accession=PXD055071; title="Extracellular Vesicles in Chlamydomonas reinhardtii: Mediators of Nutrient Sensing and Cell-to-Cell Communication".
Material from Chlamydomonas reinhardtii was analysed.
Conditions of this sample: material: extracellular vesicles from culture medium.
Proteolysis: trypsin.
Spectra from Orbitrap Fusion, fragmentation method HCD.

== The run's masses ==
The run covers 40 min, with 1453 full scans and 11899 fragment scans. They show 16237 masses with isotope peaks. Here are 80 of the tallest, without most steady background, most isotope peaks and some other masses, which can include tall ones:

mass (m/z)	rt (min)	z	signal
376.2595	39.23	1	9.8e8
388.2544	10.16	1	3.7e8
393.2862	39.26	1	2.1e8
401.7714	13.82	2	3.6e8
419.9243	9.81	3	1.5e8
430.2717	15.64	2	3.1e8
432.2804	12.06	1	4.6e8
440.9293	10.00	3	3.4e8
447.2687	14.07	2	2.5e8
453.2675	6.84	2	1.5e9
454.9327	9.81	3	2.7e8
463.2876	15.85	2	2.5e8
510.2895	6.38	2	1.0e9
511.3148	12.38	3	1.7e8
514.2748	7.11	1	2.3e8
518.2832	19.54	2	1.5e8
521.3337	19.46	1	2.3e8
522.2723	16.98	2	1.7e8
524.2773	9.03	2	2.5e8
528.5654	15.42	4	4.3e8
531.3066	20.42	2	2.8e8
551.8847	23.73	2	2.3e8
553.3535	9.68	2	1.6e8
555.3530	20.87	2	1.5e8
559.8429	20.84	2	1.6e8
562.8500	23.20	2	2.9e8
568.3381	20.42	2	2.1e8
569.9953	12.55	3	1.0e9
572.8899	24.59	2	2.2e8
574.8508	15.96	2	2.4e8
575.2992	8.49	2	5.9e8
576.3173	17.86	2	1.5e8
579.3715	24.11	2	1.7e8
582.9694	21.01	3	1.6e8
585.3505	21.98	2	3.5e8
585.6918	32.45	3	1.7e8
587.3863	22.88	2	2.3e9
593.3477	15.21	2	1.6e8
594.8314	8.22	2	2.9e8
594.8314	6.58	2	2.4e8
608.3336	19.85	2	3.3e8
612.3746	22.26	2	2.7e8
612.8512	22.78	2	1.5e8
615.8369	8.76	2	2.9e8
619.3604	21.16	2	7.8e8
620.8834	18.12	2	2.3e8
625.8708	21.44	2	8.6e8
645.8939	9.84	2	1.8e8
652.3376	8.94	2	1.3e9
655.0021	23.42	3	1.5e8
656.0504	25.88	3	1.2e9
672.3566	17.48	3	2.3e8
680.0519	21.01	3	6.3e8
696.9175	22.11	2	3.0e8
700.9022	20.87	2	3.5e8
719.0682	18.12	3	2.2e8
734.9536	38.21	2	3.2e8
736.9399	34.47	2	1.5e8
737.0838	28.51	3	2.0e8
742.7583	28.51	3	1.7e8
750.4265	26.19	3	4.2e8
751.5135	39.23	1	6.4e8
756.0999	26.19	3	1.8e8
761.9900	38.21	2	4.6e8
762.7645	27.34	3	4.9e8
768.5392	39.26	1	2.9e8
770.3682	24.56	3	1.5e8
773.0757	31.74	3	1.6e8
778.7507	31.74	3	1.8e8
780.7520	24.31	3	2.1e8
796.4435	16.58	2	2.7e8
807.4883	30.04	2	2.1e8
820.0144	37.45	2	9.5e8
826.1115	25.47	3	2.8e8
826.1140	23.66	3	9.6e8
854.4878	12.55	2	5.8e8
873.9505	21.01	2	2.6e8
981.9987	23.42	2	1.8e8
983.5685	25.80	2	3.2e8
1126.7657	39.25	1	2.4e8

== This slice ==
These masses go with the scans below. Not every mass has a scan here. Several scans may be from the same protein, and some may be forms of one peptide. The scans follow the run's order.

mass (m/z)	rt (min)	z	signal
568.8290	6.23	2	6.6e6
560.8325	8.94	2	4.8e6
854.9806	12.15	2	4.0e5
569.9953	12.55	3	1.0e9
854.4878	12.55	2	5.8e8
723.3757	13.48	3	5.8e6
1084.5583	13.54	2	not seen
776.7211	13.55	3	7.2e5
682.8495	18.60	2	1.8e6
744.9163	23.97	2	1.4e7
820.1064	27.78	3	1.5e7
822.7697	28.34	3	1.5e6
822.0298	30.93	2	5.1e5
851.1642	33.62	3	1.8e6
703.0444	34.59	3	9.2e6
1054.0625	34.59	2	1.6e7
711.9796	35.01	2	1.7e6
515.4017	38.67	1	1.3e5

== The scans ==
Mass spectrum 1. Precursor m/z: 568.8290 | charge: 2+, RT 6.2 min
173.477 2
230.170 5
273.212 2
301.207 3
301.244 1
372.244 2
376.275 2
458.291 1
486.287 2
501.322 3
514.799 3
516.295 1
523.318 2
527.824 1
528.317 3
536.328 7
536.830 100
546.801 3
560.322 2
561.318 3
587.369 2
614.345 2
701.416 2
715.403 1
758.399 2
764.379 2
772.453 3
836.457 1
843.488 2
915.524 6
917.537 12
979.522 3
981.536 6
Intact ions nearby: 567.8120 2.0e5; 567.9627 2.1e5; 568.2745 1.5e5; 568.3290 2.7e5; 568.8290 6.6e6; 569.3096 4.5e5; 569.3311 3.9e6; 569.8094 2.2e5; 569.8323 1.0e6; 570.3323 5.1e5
Top candidate: [TMT6plex]-AANGAM[Oxidation]K[TMT6plex] - probable
Source protein: Uncharacterized protein (CHLRE_09g392867v5, A0A2K3DCH9)
Peak identities: 230.170: whole tag | 273.212: a_1 | 301.207: b_1 | 372.244: b_2 | 376.275: y_1 | 458.291: a_3 | 486.287: b_3 | 536.830: p-CH4SO++ | 587.369: y_4-CH4SO | 614.345: b_5 | 701.416: y_5-CH4SO | 772.453: y_6-CH4SO | 836.457: y_6

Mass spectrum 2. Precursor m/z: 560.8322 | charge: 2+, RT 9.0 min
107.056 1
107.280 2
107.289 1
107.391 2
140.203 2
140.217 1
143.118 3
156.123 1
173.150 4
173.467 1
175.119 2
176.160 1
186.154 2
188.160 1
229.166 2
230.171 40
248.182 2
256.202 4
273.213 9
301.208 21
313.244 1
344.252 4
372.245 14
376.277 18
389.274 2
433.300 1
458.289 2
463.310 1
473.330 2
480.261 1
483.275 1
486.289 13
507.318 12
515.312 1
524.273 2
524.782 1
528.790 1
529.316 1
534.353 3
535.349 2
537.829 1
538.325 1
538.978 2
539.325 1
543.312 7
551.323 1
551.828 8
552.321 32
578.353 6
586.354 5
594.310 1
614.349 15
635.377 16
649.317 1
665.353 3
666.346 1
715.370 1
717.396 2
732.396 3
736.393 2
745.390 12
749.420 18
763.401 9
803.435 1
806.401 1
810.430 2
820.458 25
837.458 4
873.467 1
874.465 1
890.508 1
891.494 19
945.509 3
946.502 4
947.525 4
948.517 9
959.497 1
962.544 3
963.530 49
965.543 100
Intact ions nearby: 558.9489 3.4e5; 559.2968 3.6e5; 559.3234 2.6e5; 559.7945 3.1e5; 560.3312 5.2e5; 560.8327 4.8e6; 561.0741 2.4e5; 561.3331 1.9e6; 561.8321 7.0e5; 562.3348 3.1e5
Compared with scan 1, the neutral mass is about 15.99 Da lighter. The peaks in common include that scan's b_1, b_2, b_3, b_5 and y_1. Shifted by that mass: that scan's y_6 to 820.458.
Top candidate: [TMT6plex]-AANGAMK[TMT6plex] - secure
Source protein: Uncharacterized protein (CHLRE_09g392867v5, A0A2K3DCH9)
Peak identities: 230.171: whole tag | 273.213: a_1 | 301.208: b_1 | 344.252: a_2 | 372.245: b_2 | 376.277: y_1 | 486.289: b_3 | 507.318: y_2 | 515.312: a_4 | 543.312: b_4 | 551.828: p-H2O++ | 552.321: p-NH3++ | 578.353: y_3 | 586.354: a_5 | 614.349: b_5 | 635.377: y_4 | 717.396: a_6 | 732.396: y_5-NH3 | 745.390: b_6 | 749.420: y_5 | 803.435: y_6-NH3 | 820.458: y_6

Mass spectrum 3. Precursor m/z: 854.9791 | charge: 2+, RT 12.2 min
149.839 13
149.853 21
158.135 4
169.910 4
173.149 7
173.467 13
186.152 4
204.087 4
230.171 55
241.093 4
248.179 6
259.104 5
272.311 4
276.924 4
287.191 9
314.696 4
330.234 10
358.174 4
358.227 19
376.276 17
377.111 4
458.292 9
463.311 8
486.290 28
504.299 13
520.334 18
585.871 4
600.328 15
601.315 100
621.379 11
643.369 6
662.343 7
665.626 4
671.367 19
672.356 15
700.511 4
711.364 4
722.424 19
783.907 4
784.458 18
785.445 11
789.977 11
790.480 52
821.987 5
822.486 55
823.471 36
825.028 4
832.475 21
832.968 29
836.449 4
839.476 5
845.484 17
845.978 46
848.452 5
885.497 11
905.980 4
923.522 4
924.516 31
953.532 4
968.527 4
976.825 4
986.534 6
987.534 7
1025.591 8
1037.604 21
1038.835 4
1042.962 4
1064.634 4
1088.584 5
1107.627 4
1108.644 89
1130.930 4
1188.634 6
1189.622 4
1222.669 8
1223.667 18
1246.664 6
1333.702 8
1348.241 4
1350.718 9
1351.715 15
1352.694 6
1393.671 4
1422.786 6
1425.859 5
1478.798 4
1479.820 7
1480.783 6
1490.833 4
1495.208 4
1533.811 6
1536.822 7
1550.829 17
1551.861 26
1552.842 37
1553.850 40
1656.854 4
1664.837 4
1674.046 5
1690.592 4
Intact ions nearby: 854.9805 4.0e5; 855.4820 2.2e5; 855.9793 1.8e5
Top candidate: [TMT6plex]-GAQN[Deamidated]ALTTTTGSK[TMT6plex] - secure
Source protein: Uncharacterized protein (CHLRE_09g392867v5, A0A2K3DCH9)
Peak identities: 230.171: whole tag | 287.191: b_1 | 330.234: a_2 | 358.227: b_2 | 376.276: y_1 | 458.292: a_3 | 463.311: y_2 | 486.290: b_3 | 520.334: y_3 | 601.315: b_4 | 621.379: y_4 | 672.356: b_5 | 722.424: y_5 | 785.445: b_6 | 823.471: y_6 | 845.978: p-H2O++ | 924.516: y_7 | 987.534: b_8 | 1037.604: y_8 | 1088.584: b_9 | 1108.644: y_9 | 1189.622: b_10 | 1223.667: y_10 | 1246.664: b_11 | 1333.702: b_12 | 1351.715: y_11 | 1422.786: y_12

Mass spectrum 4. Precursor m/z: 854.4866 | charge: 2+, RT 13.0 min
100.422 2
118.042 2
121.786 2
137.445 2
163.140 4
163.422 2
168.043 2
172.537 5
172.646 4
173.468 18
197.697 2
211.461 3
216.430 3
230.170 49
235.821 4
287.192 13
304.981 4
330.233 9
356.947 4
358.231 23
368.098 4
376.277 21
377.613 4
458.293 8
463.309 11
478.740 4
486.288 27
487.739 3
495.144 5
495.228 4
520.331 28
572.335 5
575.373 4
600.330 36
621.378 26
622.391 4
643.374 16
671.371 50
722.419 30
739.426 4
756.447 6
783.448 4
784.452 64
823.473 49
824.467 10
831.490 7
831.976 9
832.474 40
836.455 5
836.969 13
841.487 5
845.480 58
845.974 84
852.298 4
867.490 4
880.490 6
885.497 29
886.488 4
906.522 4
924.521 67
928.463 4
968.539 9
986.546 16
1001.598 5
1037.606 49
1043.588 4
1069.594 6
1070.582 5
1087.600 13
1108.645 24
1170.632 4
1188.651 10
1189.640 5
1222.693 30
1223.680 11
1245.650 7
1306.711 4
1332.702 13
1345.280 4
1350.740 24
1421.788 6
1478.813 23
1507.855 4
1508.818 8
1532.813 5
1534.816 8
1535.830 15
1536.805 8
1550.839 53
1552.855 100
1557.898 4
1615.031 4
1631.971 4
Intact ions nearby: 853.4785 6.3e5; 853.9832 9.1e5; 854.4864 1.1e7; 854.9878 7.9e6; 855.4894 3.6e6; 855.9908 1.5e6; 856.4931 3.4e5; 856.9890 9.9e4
Relative to scan 3, the neutral mass is about 0.99 Da lighter. Shared peaks include that scan's y_2, y_3, y_4, y_5, y_6, y_7, y_8 and y_9. Shifted by that mass: that scan's b_4 to 600.330, b_5 to 671.371, b_6 to 784.452, b_8 to 986.546, b_9 to 1087.600.
Top candidate: [TMT6plex]-GAQNALTTTTGSK[TMT6plex] - secure
Source protein: Uncharacterized protein (CHLRE_09g392867v5, A0A2K3DCH9)
Peak identities: 230.170: whole tag | 287.192: b_1 | 330.233: a_2 | 358.231: b_2 | 376.277: y_1 | 458.293: a_3 | 463.309: y_2 | 486.288: b_3 | 520.331: y_3 | 572.335: a_4 | 600.330: b_4 | 621.378: y_4 | 643.374: a_5 | 671.371: b_5 | 722.419: y_5 | 784.452: b_6 | 823.473: y_6 | 845.480: p-H2O++ | 845.974: p-NH3++ | 867.490: b_7-H2O | 885.497: b_7 | 906.522: y_7-H2O | 924.521: y_7 | 968.539: b_8-H2O | 986.546: b_8 | 1037.606: y_8 | 1069.594: b_9-H2O | 1070.582: b_9-NH3 | 1087.600: b_9 | 1108.645: y_9 | 1170.632: b_10-H2O | 1188.651: b_10 | 1222.693: y_10 | 1245.650: b_11 | 1332.702: b_12 | 1350.740: y_11 | 1421.788: y_12

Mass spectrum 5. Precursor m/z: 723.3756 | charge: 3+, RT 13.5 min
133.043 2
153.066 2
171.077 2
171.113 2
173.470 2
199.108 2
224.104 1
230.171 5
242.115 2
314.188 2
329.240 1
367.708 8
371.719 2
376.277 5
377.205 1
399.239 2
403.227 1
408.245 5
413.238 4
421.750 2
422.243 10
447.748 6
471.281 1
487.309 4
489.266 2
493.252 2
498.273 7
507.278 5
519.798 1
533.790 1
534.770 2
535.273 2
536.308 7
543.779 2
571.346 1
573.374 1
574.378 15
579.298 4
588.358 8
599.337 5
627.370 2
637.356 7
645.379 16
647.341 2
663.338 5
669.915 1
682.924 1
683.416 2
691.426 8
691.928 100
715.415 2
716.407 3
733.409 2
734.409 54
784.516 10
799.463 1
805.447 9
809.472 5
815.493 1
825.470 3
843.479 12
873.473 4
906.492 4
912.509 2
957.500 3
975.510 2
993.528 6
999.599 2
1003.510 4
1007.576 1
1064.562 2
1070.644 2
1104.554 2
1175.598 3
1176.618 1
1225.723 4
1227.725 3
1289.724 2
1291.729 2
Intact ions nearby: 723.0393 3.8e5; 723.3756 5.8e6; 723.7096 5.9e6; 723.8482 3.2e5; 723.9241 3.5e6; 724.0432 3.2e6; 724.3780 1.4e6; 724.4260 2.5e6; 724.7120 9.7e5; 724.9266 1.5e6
Top candidate: [TMT6plex]-VSATGPTC[Carbamidomethyl]TASTAPTC[Carbamidomethyl]K[TMT6plex] - secure
Source protein: Uncharacterized protein (CHLRE_09g392867v5, A0A2K3DCH9)
Peak identities: 133.043: imm. C(cam) | 230.171: whole tag | 329.240: b_1 | 367.708: y_4++ | 376.277: y_1 | 403.227: y_5++ | 487.309: b_3 | 536.308: y_2 | 588.358: b_4 | 627.370: b_5-H2O | 637.356: y_3 | 645.379: b_5 | 734.409: y_4 | 805.447: y_5 | 825.470: b_7-H2O | 843.479: b_7 | 906.492: y_6 | 975.510: y_7-H2O | 993.528: y_7 | 1003.510: b_8 | 1064.562: y_8 | 1104.554: b_9 | 1175.598: b_10

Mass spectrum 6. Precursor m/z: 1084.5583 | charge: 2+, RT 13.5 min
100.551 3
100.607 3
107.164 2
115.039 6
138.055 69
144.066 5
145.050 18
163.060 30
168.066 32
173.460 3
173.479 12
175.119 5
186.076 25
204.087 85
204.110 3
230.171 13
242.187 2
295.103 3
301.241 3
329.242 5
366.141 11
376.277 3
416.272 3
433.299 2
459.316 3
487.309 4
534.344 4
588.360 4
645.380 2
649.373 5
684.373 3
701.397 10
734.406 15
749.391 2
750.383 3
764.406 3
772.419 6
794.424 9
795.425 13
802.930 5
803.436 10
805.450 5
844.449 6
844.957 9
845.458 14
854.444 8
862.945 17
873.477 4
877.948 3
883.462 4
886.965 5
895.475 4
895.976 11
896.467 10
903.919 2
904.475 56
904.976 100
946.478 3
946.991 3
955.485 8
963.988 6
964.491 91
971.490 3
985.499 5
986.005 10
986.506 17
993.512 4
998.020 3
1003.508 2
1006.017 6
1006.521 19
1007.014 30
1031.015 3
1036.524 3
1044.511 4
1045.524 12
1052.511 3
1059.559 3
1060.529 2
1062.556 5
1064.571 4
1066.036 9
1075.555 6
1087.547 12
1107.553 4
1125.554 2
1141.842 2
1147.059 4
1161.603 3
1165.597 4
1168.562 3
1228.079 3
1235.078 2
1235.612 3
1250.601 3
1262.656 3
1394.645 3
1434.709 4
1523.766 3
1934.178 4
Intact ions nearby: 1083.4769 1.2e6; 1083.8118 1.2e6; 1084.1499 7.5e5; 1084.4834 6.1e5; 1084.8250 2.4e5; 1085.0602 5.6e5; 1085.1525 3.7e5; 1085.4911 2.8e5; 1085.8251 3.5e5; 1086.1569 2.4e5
Same neutral mass as scan 5, in a different charge state and at about the same time. Shared peaks include scan 5's b_4, b_5, b_8, y_1, y_4, y_5, y_7 and y_8.
Top candidate: [TMT6plex]-VSATGPTC[Carbamidomethyl]TASTAPTC[Carbamidomethyl]K[TMT6plex] - probable
Source protein: Uncharacterized protein (CHLRE_09g392867v5, A0A2K3DCH9)
Peak identities: 230.171: whole tag | 301.241: a_1 | 329.242: b_1 | 376.277: y_1 | 416.272: b_2 | 459.316: a_3 | 487.309: b_3 | 588.360: b_4 | 645.380: b_5 | 734.406: y_4 | 805.450: y_5 | 985.499: b_8-H2O | 993.512: y_7 | 1003.508: b_8 | 1064.571: y_8 | 1075.555: p-H2O++ | 1165.597: y_9 | 1434.709: b_13 | 1523.766: y_12

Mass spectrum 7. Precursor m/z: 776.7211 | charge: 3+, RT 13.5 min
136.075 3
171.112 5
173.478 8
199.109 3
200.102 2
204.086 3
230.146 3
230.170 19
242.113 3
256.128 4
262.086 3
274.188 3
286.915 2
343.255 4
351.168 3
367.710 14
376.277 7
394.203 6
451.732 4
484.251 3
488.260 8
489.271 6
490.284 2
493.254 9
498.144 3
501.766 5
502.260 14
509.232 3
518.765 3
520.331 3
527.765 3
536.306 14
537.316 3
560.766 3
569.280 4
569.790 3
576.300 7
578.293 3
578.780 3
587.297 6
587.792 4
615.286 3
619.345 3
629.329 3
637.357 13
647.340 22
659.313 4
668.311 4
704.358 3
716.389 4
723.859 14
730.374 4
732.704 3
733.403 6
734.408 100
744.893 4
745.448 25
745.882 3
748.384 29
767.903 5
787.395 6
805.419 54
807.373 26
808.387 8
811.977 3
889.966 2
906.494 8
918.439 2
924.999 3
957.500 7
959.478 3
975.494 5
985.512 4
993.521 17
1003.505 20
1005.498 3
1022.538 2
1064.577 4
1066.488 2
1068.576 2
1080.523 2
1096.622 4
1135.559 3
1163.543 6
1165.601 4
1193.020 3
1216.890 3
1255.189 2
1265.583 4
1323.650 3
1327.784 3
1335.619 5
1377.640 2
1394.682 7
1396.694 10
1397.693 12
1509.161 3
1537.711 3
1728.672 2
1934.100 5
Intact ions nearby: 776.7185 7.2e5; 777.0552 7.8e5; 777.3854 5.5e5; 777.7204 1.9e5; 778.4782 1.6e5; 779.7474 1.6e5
Compared with scan 5, the neutral mass is about 160.04 Da heavier. Recurring here: that scan's y_1, y_2, y_3, y_4, y_4++, y_6, y_7 and y_8. Moved by the same mass: that scan's b_1 to 489.271 (b_2 here), b_3 to 647.340 (b_4 here), b_4 to 748.384 (b_5 here), b_5 to 805.419 (b_6 here), b_7 to 1003.505 (b_8 here).
Top candidate: [TMT6plex]-C[Carbamidomethyl]VSATGPTC[Carbamidomethyl]TASTAPTC[Carbamidomethyl]K[TMT6plex] - secure
Source protein: Uncharacterized protein (CHLRE_09g392867v5, A0A2K3DCH9)
Peak identities: 171.112: PT-CO internal | 199.109: PT internal | 230.170: whole tag | 256.128: TGP internal | 262.086: TC[Carbamidomethyl] internal | 367.710: y_4++ | 376.277: y_1 | 488.260: y_7-H2O++ | 489.271: b_2 | 536.306: y_2 | 576.300: b_3 | 619.345: y_3-H2O | 629.329: b_4-H2O | 637.357: y_3 | 647.340: b_4 | 716.389: y_4-H2O | 730.374: b_5-H2O | 734.408: y_4 | 748.384: b_5 | 787.395: b_6-H2O | 805.419: b_6 | 906.494: y_6 | 975.494: y_7-H2O | 985.512: b_8-H2O | 993.521: y_7 | 1003.505: b_8 | 1064.577: y_8 | 1163.543: b_9 | 1165.601: y_9 | 1335.619: b_11

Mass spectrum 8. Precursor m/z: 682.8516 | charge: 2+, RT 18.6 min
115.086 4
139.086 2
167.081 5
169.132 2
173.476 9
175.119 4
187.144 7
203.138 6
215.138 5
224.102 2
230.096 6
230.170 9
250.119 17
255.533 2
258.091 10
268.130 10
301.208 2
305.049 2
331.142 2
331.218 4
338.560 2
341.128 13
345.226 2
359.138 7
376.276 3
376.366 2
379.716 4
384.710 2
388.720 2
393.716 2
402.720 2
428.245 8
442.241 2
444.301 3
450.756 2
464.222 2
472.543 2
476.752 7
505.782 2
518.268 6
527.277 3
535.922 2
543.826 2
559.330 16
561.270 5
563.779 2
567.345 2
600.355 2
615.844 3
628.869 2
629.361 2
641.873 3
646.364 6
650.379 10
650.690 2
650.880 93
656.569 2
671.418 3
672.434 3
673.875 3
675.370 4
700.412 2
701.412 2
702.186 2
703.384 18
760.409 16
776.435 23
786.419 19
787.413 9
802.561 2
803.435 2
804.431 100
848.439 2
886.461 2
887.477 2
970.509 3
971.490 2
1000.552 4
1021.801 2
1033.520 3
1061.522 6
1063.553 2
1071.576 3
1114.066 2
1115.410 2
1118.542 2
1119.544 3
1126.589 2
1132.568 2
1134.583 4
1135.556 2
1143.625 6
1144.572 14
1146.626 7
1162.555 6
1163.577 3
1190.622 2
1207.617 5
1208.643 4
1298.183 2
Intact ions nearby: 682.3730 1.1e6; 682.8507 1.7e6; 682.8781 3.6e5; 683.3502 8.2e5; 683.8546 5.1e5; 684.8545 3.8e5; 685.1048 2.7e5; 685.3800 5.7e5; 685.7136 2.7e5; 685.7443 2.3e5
Top candidate: [TMT6plex]-TLDSGTPC[Carbamidomethyl]TLA - secure
Source protein: Uncharacterized protein (CHLRE_09g392867v5, A0A2K3DCH9)
Peak identities: 203.138: y_2 | 230.170: whole tag | 331.218: b_1 | 341.128: TPC[Carbamidomethyl]-H2O internal | 359.138: TPC[Carbamidomethyl] internal | 444.301: b_2 | 464.222: y_4 | 559.330: b_3 | 561.270: y_5 | 646.364: b_4 | 703.384: b_5 | 776.435: a_6 | 786.419: b_6-H2O | 804.431: b_6 | 1033.520: a_8 | 1061.522: b_8 | 1144.572: b_9-H2O | 1162.555: b_9

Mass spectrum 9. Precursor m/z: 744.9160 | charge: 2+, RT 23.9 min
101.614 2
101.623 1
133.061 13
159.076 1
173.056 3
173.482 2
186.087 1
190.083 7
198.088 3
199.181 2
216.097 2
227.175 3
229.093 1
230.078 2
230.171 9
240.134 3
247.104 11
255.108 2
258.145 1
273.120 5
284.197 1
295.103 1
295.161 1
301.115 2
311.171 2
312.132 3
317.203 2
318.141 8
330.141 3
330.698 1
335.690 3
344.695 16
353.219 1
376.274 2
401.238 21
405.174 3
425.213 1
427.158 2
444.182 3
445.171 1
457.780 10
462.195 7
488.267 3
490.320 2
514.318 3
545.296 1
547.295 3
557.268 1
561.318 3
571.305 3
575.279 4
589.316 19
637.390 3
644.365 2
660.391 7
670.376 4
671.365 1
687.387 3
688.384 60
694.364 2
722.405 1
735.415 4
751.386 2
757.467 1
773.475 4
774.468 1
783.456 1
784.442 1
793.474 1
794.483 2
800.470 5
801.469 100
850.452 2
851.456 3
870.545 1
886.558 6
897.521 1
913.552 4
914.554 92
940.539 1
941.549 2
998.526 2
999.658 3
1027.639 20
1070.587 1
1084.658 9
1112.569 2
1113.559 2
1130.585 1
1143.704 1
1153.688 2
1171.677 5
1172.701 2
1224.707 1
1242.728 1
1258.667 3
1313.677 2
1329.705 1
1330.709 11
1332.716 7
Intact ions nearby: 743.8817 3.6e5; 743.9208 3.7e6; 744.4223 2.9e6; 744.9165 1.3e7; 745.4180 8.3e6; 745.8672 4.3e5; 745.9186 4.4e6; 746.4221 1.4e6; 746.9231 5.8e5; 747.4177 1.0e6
Top candidate: [TMT6plex]-SGNTVLLIGSAGGN - secure
Source protein: Uncharacterized protein (CHLRE_09g392867v5, A0A2K3DCH9)
Peak identities: 133.061: y_1 | 159.076: SA internal | 173.056: y_2-NH3 | 186.087: AGG internal | 190.083: y_2 | 198.088: NT-H2O internal | 199.181: LL-CO internal | 216.097: NT internal | 227.175: LL internal | 229.093: y_3-H2O | 230.078: y_3-NH3 | 230.171: whole tag | 240.134: IGS-H2O internal | 247.104: y_3 | 255.108: GNT-H2O internal | 258.145: IGS internal | 273.120: GNT internal | 284.197: LIG internal | 301.115: y_4-NH3 | 317.203: b_1 | 318.141: y_4 | 405.174: y_5 | 444.182: y_6-H2O | 445.171: y_6-NH3 | 462.195: y_6 | 488.267: b_3 | 557.268: y_7-H2O | 561.318: a_4 | 571.305: b_4-H2O | 575.279: y_7 | 589.316: b_4 | 660.391: a_5 | 670.376: b_5-H2O | 688.384: b_5 | 773.475: a_6 | 783.456: b_6-H2O | 784.442: b_6-NH3 | 801.469: b_6 | 886.558: a_7 | 897.521: b_7-NH3 | 914.554: b_7 | 1027.639: b_8 | 1084.658: b_9 | 1153.688: b_10-H2O | 1224.707: b_11-H2O | 1242.728: b_11

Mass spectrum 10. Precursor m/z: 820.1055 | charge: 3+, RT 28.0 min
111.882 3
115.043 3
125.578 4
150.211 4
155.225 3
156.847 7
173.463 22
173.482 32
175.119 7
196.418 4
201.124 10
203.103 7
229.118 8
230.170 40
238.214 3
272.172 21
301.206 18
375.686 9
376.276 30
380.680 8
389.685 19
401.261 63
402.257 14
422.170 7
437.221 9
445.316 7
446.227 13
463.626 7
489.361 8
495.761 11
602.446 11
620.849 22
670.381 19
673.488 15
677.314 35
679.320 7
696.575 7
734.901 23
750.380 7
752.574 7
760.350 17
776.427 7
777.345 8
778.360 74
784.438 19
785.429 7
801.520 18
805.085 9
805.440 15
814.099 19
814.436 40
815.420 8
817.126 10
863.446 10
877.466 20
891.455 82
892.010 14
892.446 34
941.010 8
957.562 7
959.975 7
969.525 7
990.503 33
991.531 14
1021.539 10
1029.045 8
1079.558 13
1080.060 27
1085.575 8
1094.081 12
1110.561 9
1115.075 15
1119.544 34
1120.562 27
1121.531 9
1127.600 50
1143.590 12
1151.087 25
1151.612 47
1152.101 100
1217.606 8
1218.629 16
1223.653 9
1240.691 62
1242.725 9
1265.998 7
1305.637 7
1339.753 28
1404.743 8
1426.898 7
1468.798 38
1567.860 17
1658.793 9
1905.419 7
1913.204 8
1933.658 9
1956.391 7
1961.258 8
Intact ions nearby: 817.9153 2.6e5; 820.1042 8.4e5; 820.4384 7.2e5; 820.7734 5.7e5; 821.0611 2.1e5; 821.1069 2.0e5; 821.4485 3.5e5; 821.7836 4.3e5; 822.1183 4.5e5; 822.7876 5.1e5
Top candidate: [TMT6plex]-ATC[Carbamidomethyl]DTIVEVLN[Ammonia-loss]GGDATK[TMT6plex]PR - favoured
Source protein: Uncharacterized protein (CHLRE_09g392867v5, A0A2K3DCH9), if the peptide is right
Peak identities: 175.119: y_1 | 201.124: VE-CO internal | 229.118: VE internal | 230.170: whole tag | 272.172: y_2 | 301.206: b_1 | 401.261: y_5++ | 402.257: b_2 | 620.849: y_10++ | 670.381: y_11++ | 677.314: b_4 | 734.901: y_12++ | 760.350: b_5-H2O | 778.360: b_5 | 784.438: y_13++ | 801.520: y_5 | 814.099: p-H2O+++ | 814.436: p-NH3+++ | 863.446: a_6 | 891.455: b_6 | 990.503: b_7 | 1029.045: y_17++ | 1079.558: y_18++ | 1080.060: y_18++ isotope | 1085.575: b_17-NH3++ | 1094.081: b_17++ | 1110.561: y_9-NH3 | 1119.544: b_8 | 1127.600: y_9 | 1218.629: b_9 | 1223.653: y_10-NH3 | 1240.691: y_10 | 1339.753: y_11 | 1468.798: y_12 | 1567.860: y_13

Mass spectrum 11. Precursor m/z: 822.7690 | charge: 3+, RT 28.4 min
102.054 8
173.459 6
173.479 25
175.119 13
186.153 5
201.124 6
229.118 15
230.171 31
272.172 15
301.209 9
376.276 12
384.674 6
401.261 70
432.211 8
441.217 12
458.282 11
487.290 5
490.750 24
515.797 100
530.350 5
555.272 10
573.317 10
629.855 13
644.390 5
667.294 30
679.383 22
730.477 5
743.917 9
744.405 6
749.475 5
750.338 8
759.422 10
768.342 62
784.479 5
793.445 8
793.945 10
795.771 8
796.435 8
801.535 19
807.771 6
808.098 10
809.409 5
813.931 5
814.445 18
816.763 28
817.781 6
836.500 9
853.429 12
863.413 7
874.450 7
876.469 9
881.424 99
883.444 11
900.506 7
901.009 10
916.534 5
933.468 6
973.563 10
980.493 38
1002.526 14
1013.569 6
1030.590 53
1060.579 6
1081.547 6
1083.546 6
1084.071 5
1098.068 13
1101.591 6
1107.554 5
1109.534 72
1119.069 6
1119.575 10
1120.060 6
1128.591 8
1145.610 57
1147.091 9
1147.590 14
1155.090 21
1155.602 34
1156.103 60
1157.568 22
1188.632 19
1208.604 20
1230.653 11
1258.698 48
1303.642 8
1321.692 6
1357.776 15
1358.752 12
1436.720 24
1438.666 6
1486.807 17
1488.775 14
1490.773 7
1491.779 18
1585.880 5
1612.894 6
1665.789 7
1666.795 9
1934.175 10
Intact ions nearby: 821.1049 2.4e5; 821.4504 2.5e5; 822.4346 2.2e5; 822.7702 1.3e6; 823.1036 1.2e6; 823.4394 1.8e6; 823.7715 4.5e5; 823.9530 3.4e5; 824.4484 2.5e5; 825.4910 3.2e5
Top candidate: [TMT6plex]-ATC[Trioxidation]DTIVEVLNGGDATK[TMT6plex]PR - outside chance
Source protein: Uncharacterized protein (CHLRE_09g392867v5, A0A2K3DCH9), if the peptide is right
Peak identities: 102.054: imm. E | 175.119: y_1 | 230.171: whole tag | 272.172: y_2 | 301.209: b_1 | 401.261: y_5++ | 487.290: y_7++ | 515.797: y_8++ | 530.350: ATK[TMT6plex] internal | 730.477: y_4 | 784.479: y_5-NH3 | 816.763: p-H2O+++ | 916.534: y_6 | 973.563: y_7 | 1013.569: y_8-NH3 | 1030.590: y_8 | 1083.546: y_18++ | 1098.068: b_17++ | 1436.720: b_11 | 1665.789: b_14 | 1666.795: b_14 isotope

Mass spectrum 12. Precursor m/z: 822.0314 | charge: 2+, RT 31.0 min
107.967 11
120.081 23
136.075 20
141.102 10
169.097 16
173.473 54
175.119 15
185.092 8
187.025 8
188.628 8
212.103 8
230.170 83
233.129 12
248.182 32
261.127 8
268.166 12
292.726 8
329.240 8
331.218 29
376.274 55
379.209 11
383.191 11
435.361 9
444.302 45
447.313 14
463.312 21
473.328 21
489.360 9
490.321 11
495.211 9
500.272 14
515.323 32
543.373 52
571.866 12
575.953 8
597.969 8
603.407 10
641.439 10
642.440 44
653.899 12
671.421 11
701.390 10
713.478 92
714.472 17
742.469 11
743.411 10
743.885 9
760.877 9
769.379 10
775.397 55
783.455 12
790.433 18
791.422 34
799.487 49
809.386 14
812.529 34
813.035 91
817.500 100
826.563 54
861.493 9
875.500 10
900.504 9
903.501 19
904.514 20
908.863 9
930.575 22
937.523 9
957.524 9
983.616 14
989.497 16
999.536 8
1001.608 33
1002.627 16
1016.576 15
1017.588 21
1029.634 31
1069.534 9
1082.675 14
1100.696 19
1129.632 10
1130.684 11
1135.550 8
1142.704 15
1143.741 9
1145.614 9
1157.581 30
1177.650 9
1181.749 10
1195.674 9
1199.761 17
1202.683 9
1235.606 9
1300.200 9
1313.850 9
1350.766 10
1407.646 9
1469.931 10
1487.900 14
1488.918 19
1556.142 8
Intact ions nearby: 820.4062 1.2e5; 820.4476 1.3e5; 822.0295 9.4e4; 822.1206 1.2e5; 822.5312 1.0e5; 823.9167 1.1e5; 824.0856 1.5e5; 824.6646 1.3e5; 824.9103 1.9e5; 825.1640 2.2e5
Top candidate: [TMT6plex]-TIVVALP[Oxidation]IQSK[TMT6plex] - favoured
Source protein: Uncharacterized protein (CHLRE_09g392867v5, A0A2K3DCH9), if the peptide is right
Peak identities: 230.170: whole tag | 331.218: b_1 | 376.274: y_1 | 444.302: b_2 | 463.312: y_2 | 543.373: b_3 | 642.440: b_4 | 713.478: b_5 | 799.487: y_5-H2O | 813.035: p-H2O++ | 817.500: y_5 | 826.563: b_6 | 930.575: y_6 | 983.616: y_7-H2O | 1001.608: y_7 | 1082.675: y_8-H2O | 1100.696: y_8 | 1181.749: y_9-H2O | 1199.761: y_9

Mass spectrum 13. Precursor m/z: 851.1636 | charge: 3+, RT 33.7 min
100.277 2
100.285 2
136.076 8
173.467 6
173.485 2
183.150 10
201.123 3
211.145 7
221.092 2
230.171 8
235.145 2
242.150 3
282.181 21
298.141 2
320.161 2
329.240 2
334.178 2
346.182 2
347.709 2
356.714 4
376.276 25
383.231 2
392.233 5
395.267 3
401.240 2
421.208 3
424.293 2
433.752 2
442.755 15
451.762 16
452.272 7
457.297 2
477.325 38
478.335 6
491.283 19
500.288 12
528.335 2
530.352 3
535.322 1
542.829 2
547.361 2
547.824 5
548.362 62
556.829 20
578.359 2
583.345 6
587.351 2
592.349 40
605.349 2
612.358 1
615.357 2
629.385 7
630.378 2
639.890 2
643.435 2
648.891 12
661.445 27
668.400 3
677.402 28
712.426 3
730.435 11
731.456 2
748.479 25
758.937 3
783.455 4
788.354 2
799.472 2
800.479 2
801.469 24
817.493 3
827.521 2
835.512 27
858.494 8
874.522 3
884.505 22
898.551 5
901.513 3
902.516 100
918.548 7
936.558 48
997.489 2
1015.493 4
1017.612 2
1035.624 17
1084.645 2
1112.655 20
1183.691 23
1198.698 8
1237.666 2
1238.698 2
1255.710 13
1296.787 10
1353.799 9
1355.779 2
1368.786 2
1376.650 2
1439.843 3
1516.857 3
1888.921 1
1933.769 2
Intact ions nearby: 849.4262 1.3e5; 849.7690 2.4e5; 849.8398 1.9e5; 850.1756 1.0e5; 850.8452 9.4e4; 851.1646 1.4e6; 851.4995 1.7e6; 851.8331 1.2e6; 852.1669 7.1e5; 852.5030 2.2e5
Top candidate: [TMT6plex]-VQATTATPIALGYVTSSIATK[TMT6plex] - secure
Source protein: Uncharacterized protein (CHLRE_09g392867v5, A0A2K3DCH9)
Peak identities: 136.076: imm. Y | 183.150: PI-CO internal | 201.123: VT internal | 211.145: PI internal | 221.092: GY internal | 230.171: whole tag | 242.150: ALG internal | 282.181: PIA internal | 320.161: GYV internal | 329.240: b_1 | 334.178: LGY internal | 376.276: y_1 | 383.231: ATPI internal | 395.267: PIAL internal | 421.208: GYVT internal | 457.297: b_2 | 477.325: y_2 | 528.335: b_3 | 530.352: y_3-H2O | 548.362: y_3 | 612.358: b_4-NH3 | 629.385: b_4 | 643.435: y_4-H2O | 661.445: y_4 | 712.426: b_5-H2O | 730.435: b_5 | 731.456: y_5-NH3 | 748.479: y_5 | 783.455: b_6-H2O | 801.469: b_6 | 817.493: y_6-H2O | 835.512: y_6 | 874.522: a_7 | 884.505: b_7-H2O | 902.516: b_7 | 918.548: y_7-H2O | 936.558: y_7 | 1017.612: y_8-H2O | 1035.624: y_8 | 1112.655: b_9 | 1183.691: b_10 | 1198.698: y_9 | 1238.698: y_10-NH3 | 1255.710: y_10 | 1296.787: b_11 | 1353.799: b_12 | 1368.786: y_11 | 1439.843: y_12 | 1516.857: b_13

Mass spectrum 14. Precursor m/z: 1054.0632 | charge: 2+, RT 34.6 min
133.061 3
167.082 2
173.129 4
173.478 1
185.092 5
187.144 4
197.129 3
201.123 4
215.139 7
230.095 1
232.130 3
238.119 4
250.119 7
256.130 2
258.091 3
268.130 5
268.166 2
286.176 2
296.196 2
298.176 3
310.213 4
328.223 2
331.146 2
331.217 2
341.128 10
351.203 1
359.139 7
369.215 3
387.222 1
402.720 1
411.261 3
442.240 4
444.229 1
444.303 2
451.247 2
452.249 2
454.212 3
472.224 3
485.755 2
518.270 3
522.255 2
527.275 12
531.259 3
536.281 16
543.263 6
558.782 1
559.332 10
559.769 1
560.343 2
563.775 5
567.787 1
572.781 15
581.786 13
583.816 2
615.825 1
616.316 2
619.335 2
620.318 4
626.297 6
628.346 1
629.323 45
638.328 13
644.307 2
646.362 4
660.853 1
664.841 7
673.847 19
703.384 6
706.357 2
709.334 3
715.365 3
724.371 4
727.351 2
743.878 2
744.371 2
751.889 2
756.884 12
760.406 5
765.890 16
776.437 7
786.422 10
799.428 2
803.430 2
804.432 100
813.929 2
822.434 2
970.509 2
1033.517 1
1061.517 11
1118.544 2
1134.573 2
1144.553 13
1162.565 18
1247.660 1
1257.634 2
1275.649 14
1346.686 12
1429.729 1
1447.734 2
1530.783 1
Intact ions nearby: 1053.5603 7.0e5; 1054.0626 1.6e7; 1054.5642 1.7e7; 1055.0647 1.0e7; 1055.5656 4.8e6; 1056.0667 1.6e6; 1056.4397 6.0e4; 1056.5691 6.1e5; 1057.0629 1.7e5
Compared with scan 8, this peptide measures about 742.42 Da heavier. Shared peaks include scan 8's b_1, b_2, b_3, b_4, b_5, b_6, b_8 and b_9.
Top candidate: [TMT6plex]-TLDSGTPC[Carbamidomethyl]TLATTLLTVN - secure
Source protein: Uncharacterized protein (CHLRE_09g392867v5, A0A2K3DCH9)
Peak identities: 133.061: y_1 | 232.130: y_2 | 238.119: GTP-H2O internal | 256.130: GTP internal | 268.166: TLA-H2O internal | 286.176: TLA internal | 310.213: TLL-H2O internal | 328.223: TLL internal | 331.217: b_1 | 341.128: TPC[Carbamidomethyl]-H2O internal | 359.139: TPC[Carbamidomethyl] internal | 387.222: TLAT internal | 444.303: b_2 | 472.224: PC[Carbamidomethyl]TL internal | 543.263: PC[Carbamidomethyl]TLA internal | 559.332: b_3 | 628.346: b_4-H2O | 644.307: PC[Carbamidomethyl]TLAT internal | 646.362: b_4 | 703.384: b_5 | 776.437: a_6 | 786.422: b_6-H2O | 804.432: b_6 | 1033.517: a_8 | 1061.517: b_8 | 1134.573: a_9 | 1144.553: b_9-H2O | 1162.565: b_9 | 1247.660: a_10 | 1257.634: b_10-H2O | 1275.649: b_10 | 1346.686: b_11 | 1429.729: b_12-H2O | 1447.734: b_12 | 1530.783: b_13-H2O

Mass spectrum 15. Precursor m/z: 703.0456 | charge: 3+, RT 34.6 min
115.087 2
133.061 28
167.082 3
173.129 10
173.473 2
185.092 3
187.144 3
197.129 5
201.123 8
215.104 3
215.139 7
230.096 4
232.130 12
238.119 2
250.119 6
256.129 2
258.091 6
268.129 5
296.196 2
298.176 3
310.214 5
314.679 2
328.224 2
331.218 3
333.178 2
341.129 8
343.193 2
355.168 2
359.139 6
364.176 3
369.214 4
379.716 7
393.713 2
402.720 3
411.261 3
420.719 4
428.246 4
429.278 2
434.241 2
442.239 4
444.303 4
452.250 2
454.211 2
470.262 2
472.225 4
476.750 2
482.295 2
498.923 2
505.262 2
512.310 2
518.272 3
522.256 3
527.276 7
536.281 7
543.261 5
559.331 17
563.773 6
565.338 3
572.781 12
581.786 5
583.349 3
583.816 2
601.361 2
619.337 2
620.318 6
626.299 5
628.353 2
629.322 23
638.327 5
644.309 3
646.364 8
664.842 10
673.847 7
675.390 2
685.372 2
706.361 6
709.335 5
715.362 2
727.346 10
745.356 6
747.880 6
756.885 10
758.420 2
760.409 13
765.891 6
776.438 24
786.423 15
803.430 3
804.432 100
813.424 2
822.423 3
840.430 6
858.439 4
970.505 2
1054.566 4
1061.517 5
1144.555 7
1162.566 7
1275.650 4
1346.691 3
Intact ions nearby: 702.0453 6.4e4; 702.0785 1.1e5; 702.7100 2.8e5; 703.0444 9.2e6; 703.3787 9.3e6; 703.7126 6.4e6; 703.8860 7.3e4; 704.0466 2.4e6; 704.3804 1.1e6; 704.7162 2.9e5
The same neutral mass as scan 14, in a different charge state and at about the same time. The peaks in common include that scan's b_4, b_6, b_8, b_9, b_10, b_11, y_1 and y_2.
Top candidate: [TMT6plex]-TLDSGTPC[Carbamidomethyl]TLATTLLTVN - secure
Source protein: Uncharacterized protein (CHLRE_09g392867v5, A0A2K3DCH9)
Peak identities: 133.061: y_1 | 215.104: y_2-NH3 | 232.130: y_2 | 238.119: GTP-H2O internal | 256.129: GTP internal | 310.214: TLL-H2O internal | 328.224: TLL internal | 331.218: b_1 | 333.178: y_3 | 341.129: TPC[Carbamidomethyl]-H2O internal | 359.139: TPC[Carbamidomethyl] internal | 444.303: b_2 | 472.225: PC[Carbamidomethyl]TL internal | 543.261: PC[Carbamidomethyl]TLA internal | 559.331: b_3 | 628.353: b_4-H2O | 644.309: PC[Carbamidomethyl]TLAT internal | 646.364: b_4 | 685.372: b_5-H2O | 776.438: a_6 | 786.423: b_6-H2O | 804.432: b_6 | 1061.517: b_8 | 1144.555: b_9-H2O | 1162.566: b_9 | 1275.650: b_10 | 1346.691: b_11

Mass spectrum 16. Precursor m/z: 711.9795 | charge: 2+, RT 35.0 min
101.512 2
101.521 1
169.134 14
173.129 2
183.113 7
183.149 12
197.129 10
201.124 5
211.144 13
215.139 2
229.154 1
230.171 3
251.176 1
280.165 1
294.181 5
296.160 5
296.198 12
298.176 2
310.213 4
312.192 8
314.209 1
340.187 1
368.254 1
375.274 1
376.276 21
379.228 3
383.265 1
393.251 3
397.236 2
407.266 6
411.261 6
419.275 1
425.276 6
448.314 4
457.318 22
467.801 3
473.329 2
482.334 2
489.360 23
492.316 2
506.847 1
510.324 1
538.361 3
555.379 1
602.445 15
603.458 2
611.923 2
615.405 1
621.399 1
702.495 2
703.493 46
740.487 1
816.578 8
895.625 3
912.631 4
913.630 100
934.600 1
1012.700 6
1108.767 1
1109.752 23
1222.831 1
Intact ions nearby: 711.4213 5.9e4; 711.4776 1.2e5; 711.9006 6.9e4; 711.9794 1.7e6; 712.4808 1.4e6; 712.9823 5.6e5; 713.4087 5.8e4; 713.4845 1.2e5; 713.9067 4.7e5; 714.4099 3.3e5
Top candidate: VTLPVPITLIK[TMT6plex] - secure
Source protein: Uncharacterized protein (CHLRE_09g392867v5, A0A2K3DCH9)
Peak identities: 169.134: PV-CO internal | 173.129: a_2 | 183.113: b_2-H2O | 183.149: LP-CO internal | 197.129: PV internal | 201.124: b_2 | 211.144: LP internal | 215.139: TL internal | 230.171: whole tag | 294.181: PVP internal | 296.198: b_3-H2O | 310.213: LPV internal | 312.192: TLP internal | 314.209: b_3 | 376.276: y_1 | 383.265: a_4 | 393.251: b_4-H2O | 407.266: LPVP internal | 411.261: b_4 | 425.276: PITL internal | 448.314: y_6-H2O++ | 457.318: y_6++ | 482.334: a_5 | 489.360: y_2 | 492.316: b_5-H2O | 506.847: y_7++ | 510.324: b_5 | 538.361: PITLI internal | 555.379: y_8++ | 602.445: y_3 | 611.923: y_9++ | 621.399: PVPITL internal | 703.493: y_4 | 816.578: y_5 | 895.625: y_6-H2O | 913.630: y_6 | 934.600: b_9 | 1012.700: y_7 | 1109.752: y_8 | 1222.831: y_9

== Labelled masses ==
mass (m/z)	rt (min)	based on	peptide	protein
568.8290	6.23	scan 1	[TMT6plex]-AANGAM[Oxidation]K[TMT6plex]	Uncharacterized protein (A0A2K3DCH9)
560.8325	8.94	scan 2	[TMT6plex]-AANGAMK[TMT6plex]	Uncharacterized protein (A0A2K3DCH9)
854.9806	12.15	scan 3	[TMT6plex]-GAQN[Deamidated]ALTTTTGSK[TMT6plex]	Uncharacterized protein (A0A2K3DCH9)
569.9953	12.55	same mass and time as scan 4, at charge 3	[TMT6plex]-GAQNALTTTTGSK[TMT6plex]	Uncharacterized protein (A0A2K3DCH9)
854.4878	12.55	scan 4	[TMT6plex]-GAQNALTTTTGSK[TMT6plex]	Uncharacterized protein (A0A2K3DCH9)
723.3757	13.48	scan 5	[TMT6plex]-VSATGPTC[Carbamidomethyl]TASTAPTC[Carbamidomethyl]K[TMT6plex]	Uncharacterized protein (A0A2K3DCH9)
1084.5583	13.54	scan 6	[TMT6plex]-VSATGPTC[Carbamidomethyl]TASTAPTC[Carbamidomethyl]K[TMT6plex]	Uncharacterized protein (A0A2K3DCH9)
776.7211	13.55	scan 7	[TMT6plex]-C[Carbamidomethyl]VSATGPTC[Carbamidomethyl]TASTAPTC[Carbamidomethyl]K[TMT6plex]	Uncharacterized protein (A0A2K3DCH9)
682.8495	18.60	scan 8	[TMT6plex]-TLDSGTPC[Carbamidomethyl]TLA	Uncharacterized protein (A0A2K3DCH9)
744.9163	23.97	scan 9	[TMT6plex]-SGNTVLLIGSAGGN	Uncharacterized protein (A0A2K3DCH9)
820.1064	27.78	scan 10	[TMT6plex]-ATC[Carbamidomethyl]DTIVEVLN[Ammonia-loss]GGDATK[TMT6plex]PR (uncertain)	Uncharacterized protein (A0A2K3DCH9), if the peptide is right
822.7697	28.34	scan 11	[TMT6plex]-ATC[Trioxidation]DTIVEVLNGGDATK[TMT6plex]PR (only a guess)	Uncharacterized protein (A0A2K3DCH9), if the peptide is right
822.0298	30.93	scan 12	[TMT6plex]-TIVVALP[Oxidation]IQSK[TMT6plex] (uncertain)	Uncharacterized protein (A0A2K3DCH9), if the peptide is right
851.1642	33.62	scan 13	[TMT6plex]-VQATTATPIALGYVTSSIATK[TMT6plex]	Uncharacterized protein (A0A2K3DCH9)
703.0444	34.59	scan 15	[TMT6plex]-TLDSGTPC[Carbamidomethyl]TLATTLLTVN	Uncharacterized protein (A0A2K3DCH9)
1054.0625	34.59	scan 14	[TMT6plex]-TLDSGTPC[Carbamidomethyl]TLATTLLTVN	Uncharacterized protein (A0A2K3DCH9)
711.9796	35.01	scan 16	VTLPVPITLIK[TMT6plex]	Uncharacterized protein (A0A2K3DCH9)
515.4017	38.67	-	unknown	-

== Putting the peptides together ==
- Scans 1, 2, 3, 4, 5, 6, 7, 8, 9, 13, 14, 15 and 16: 9 peptides of Uncharacterized protein (CHLRE_09g392867v5, A0A2K3DCH9). These scans cover residues 1414-1431, 1448-1461, 1465-1485, 1491-1501, 1626-1632, 1664-1676 and 2092-2109 of its 4389 residues. Scans 10, 11 and 12 may belong here too.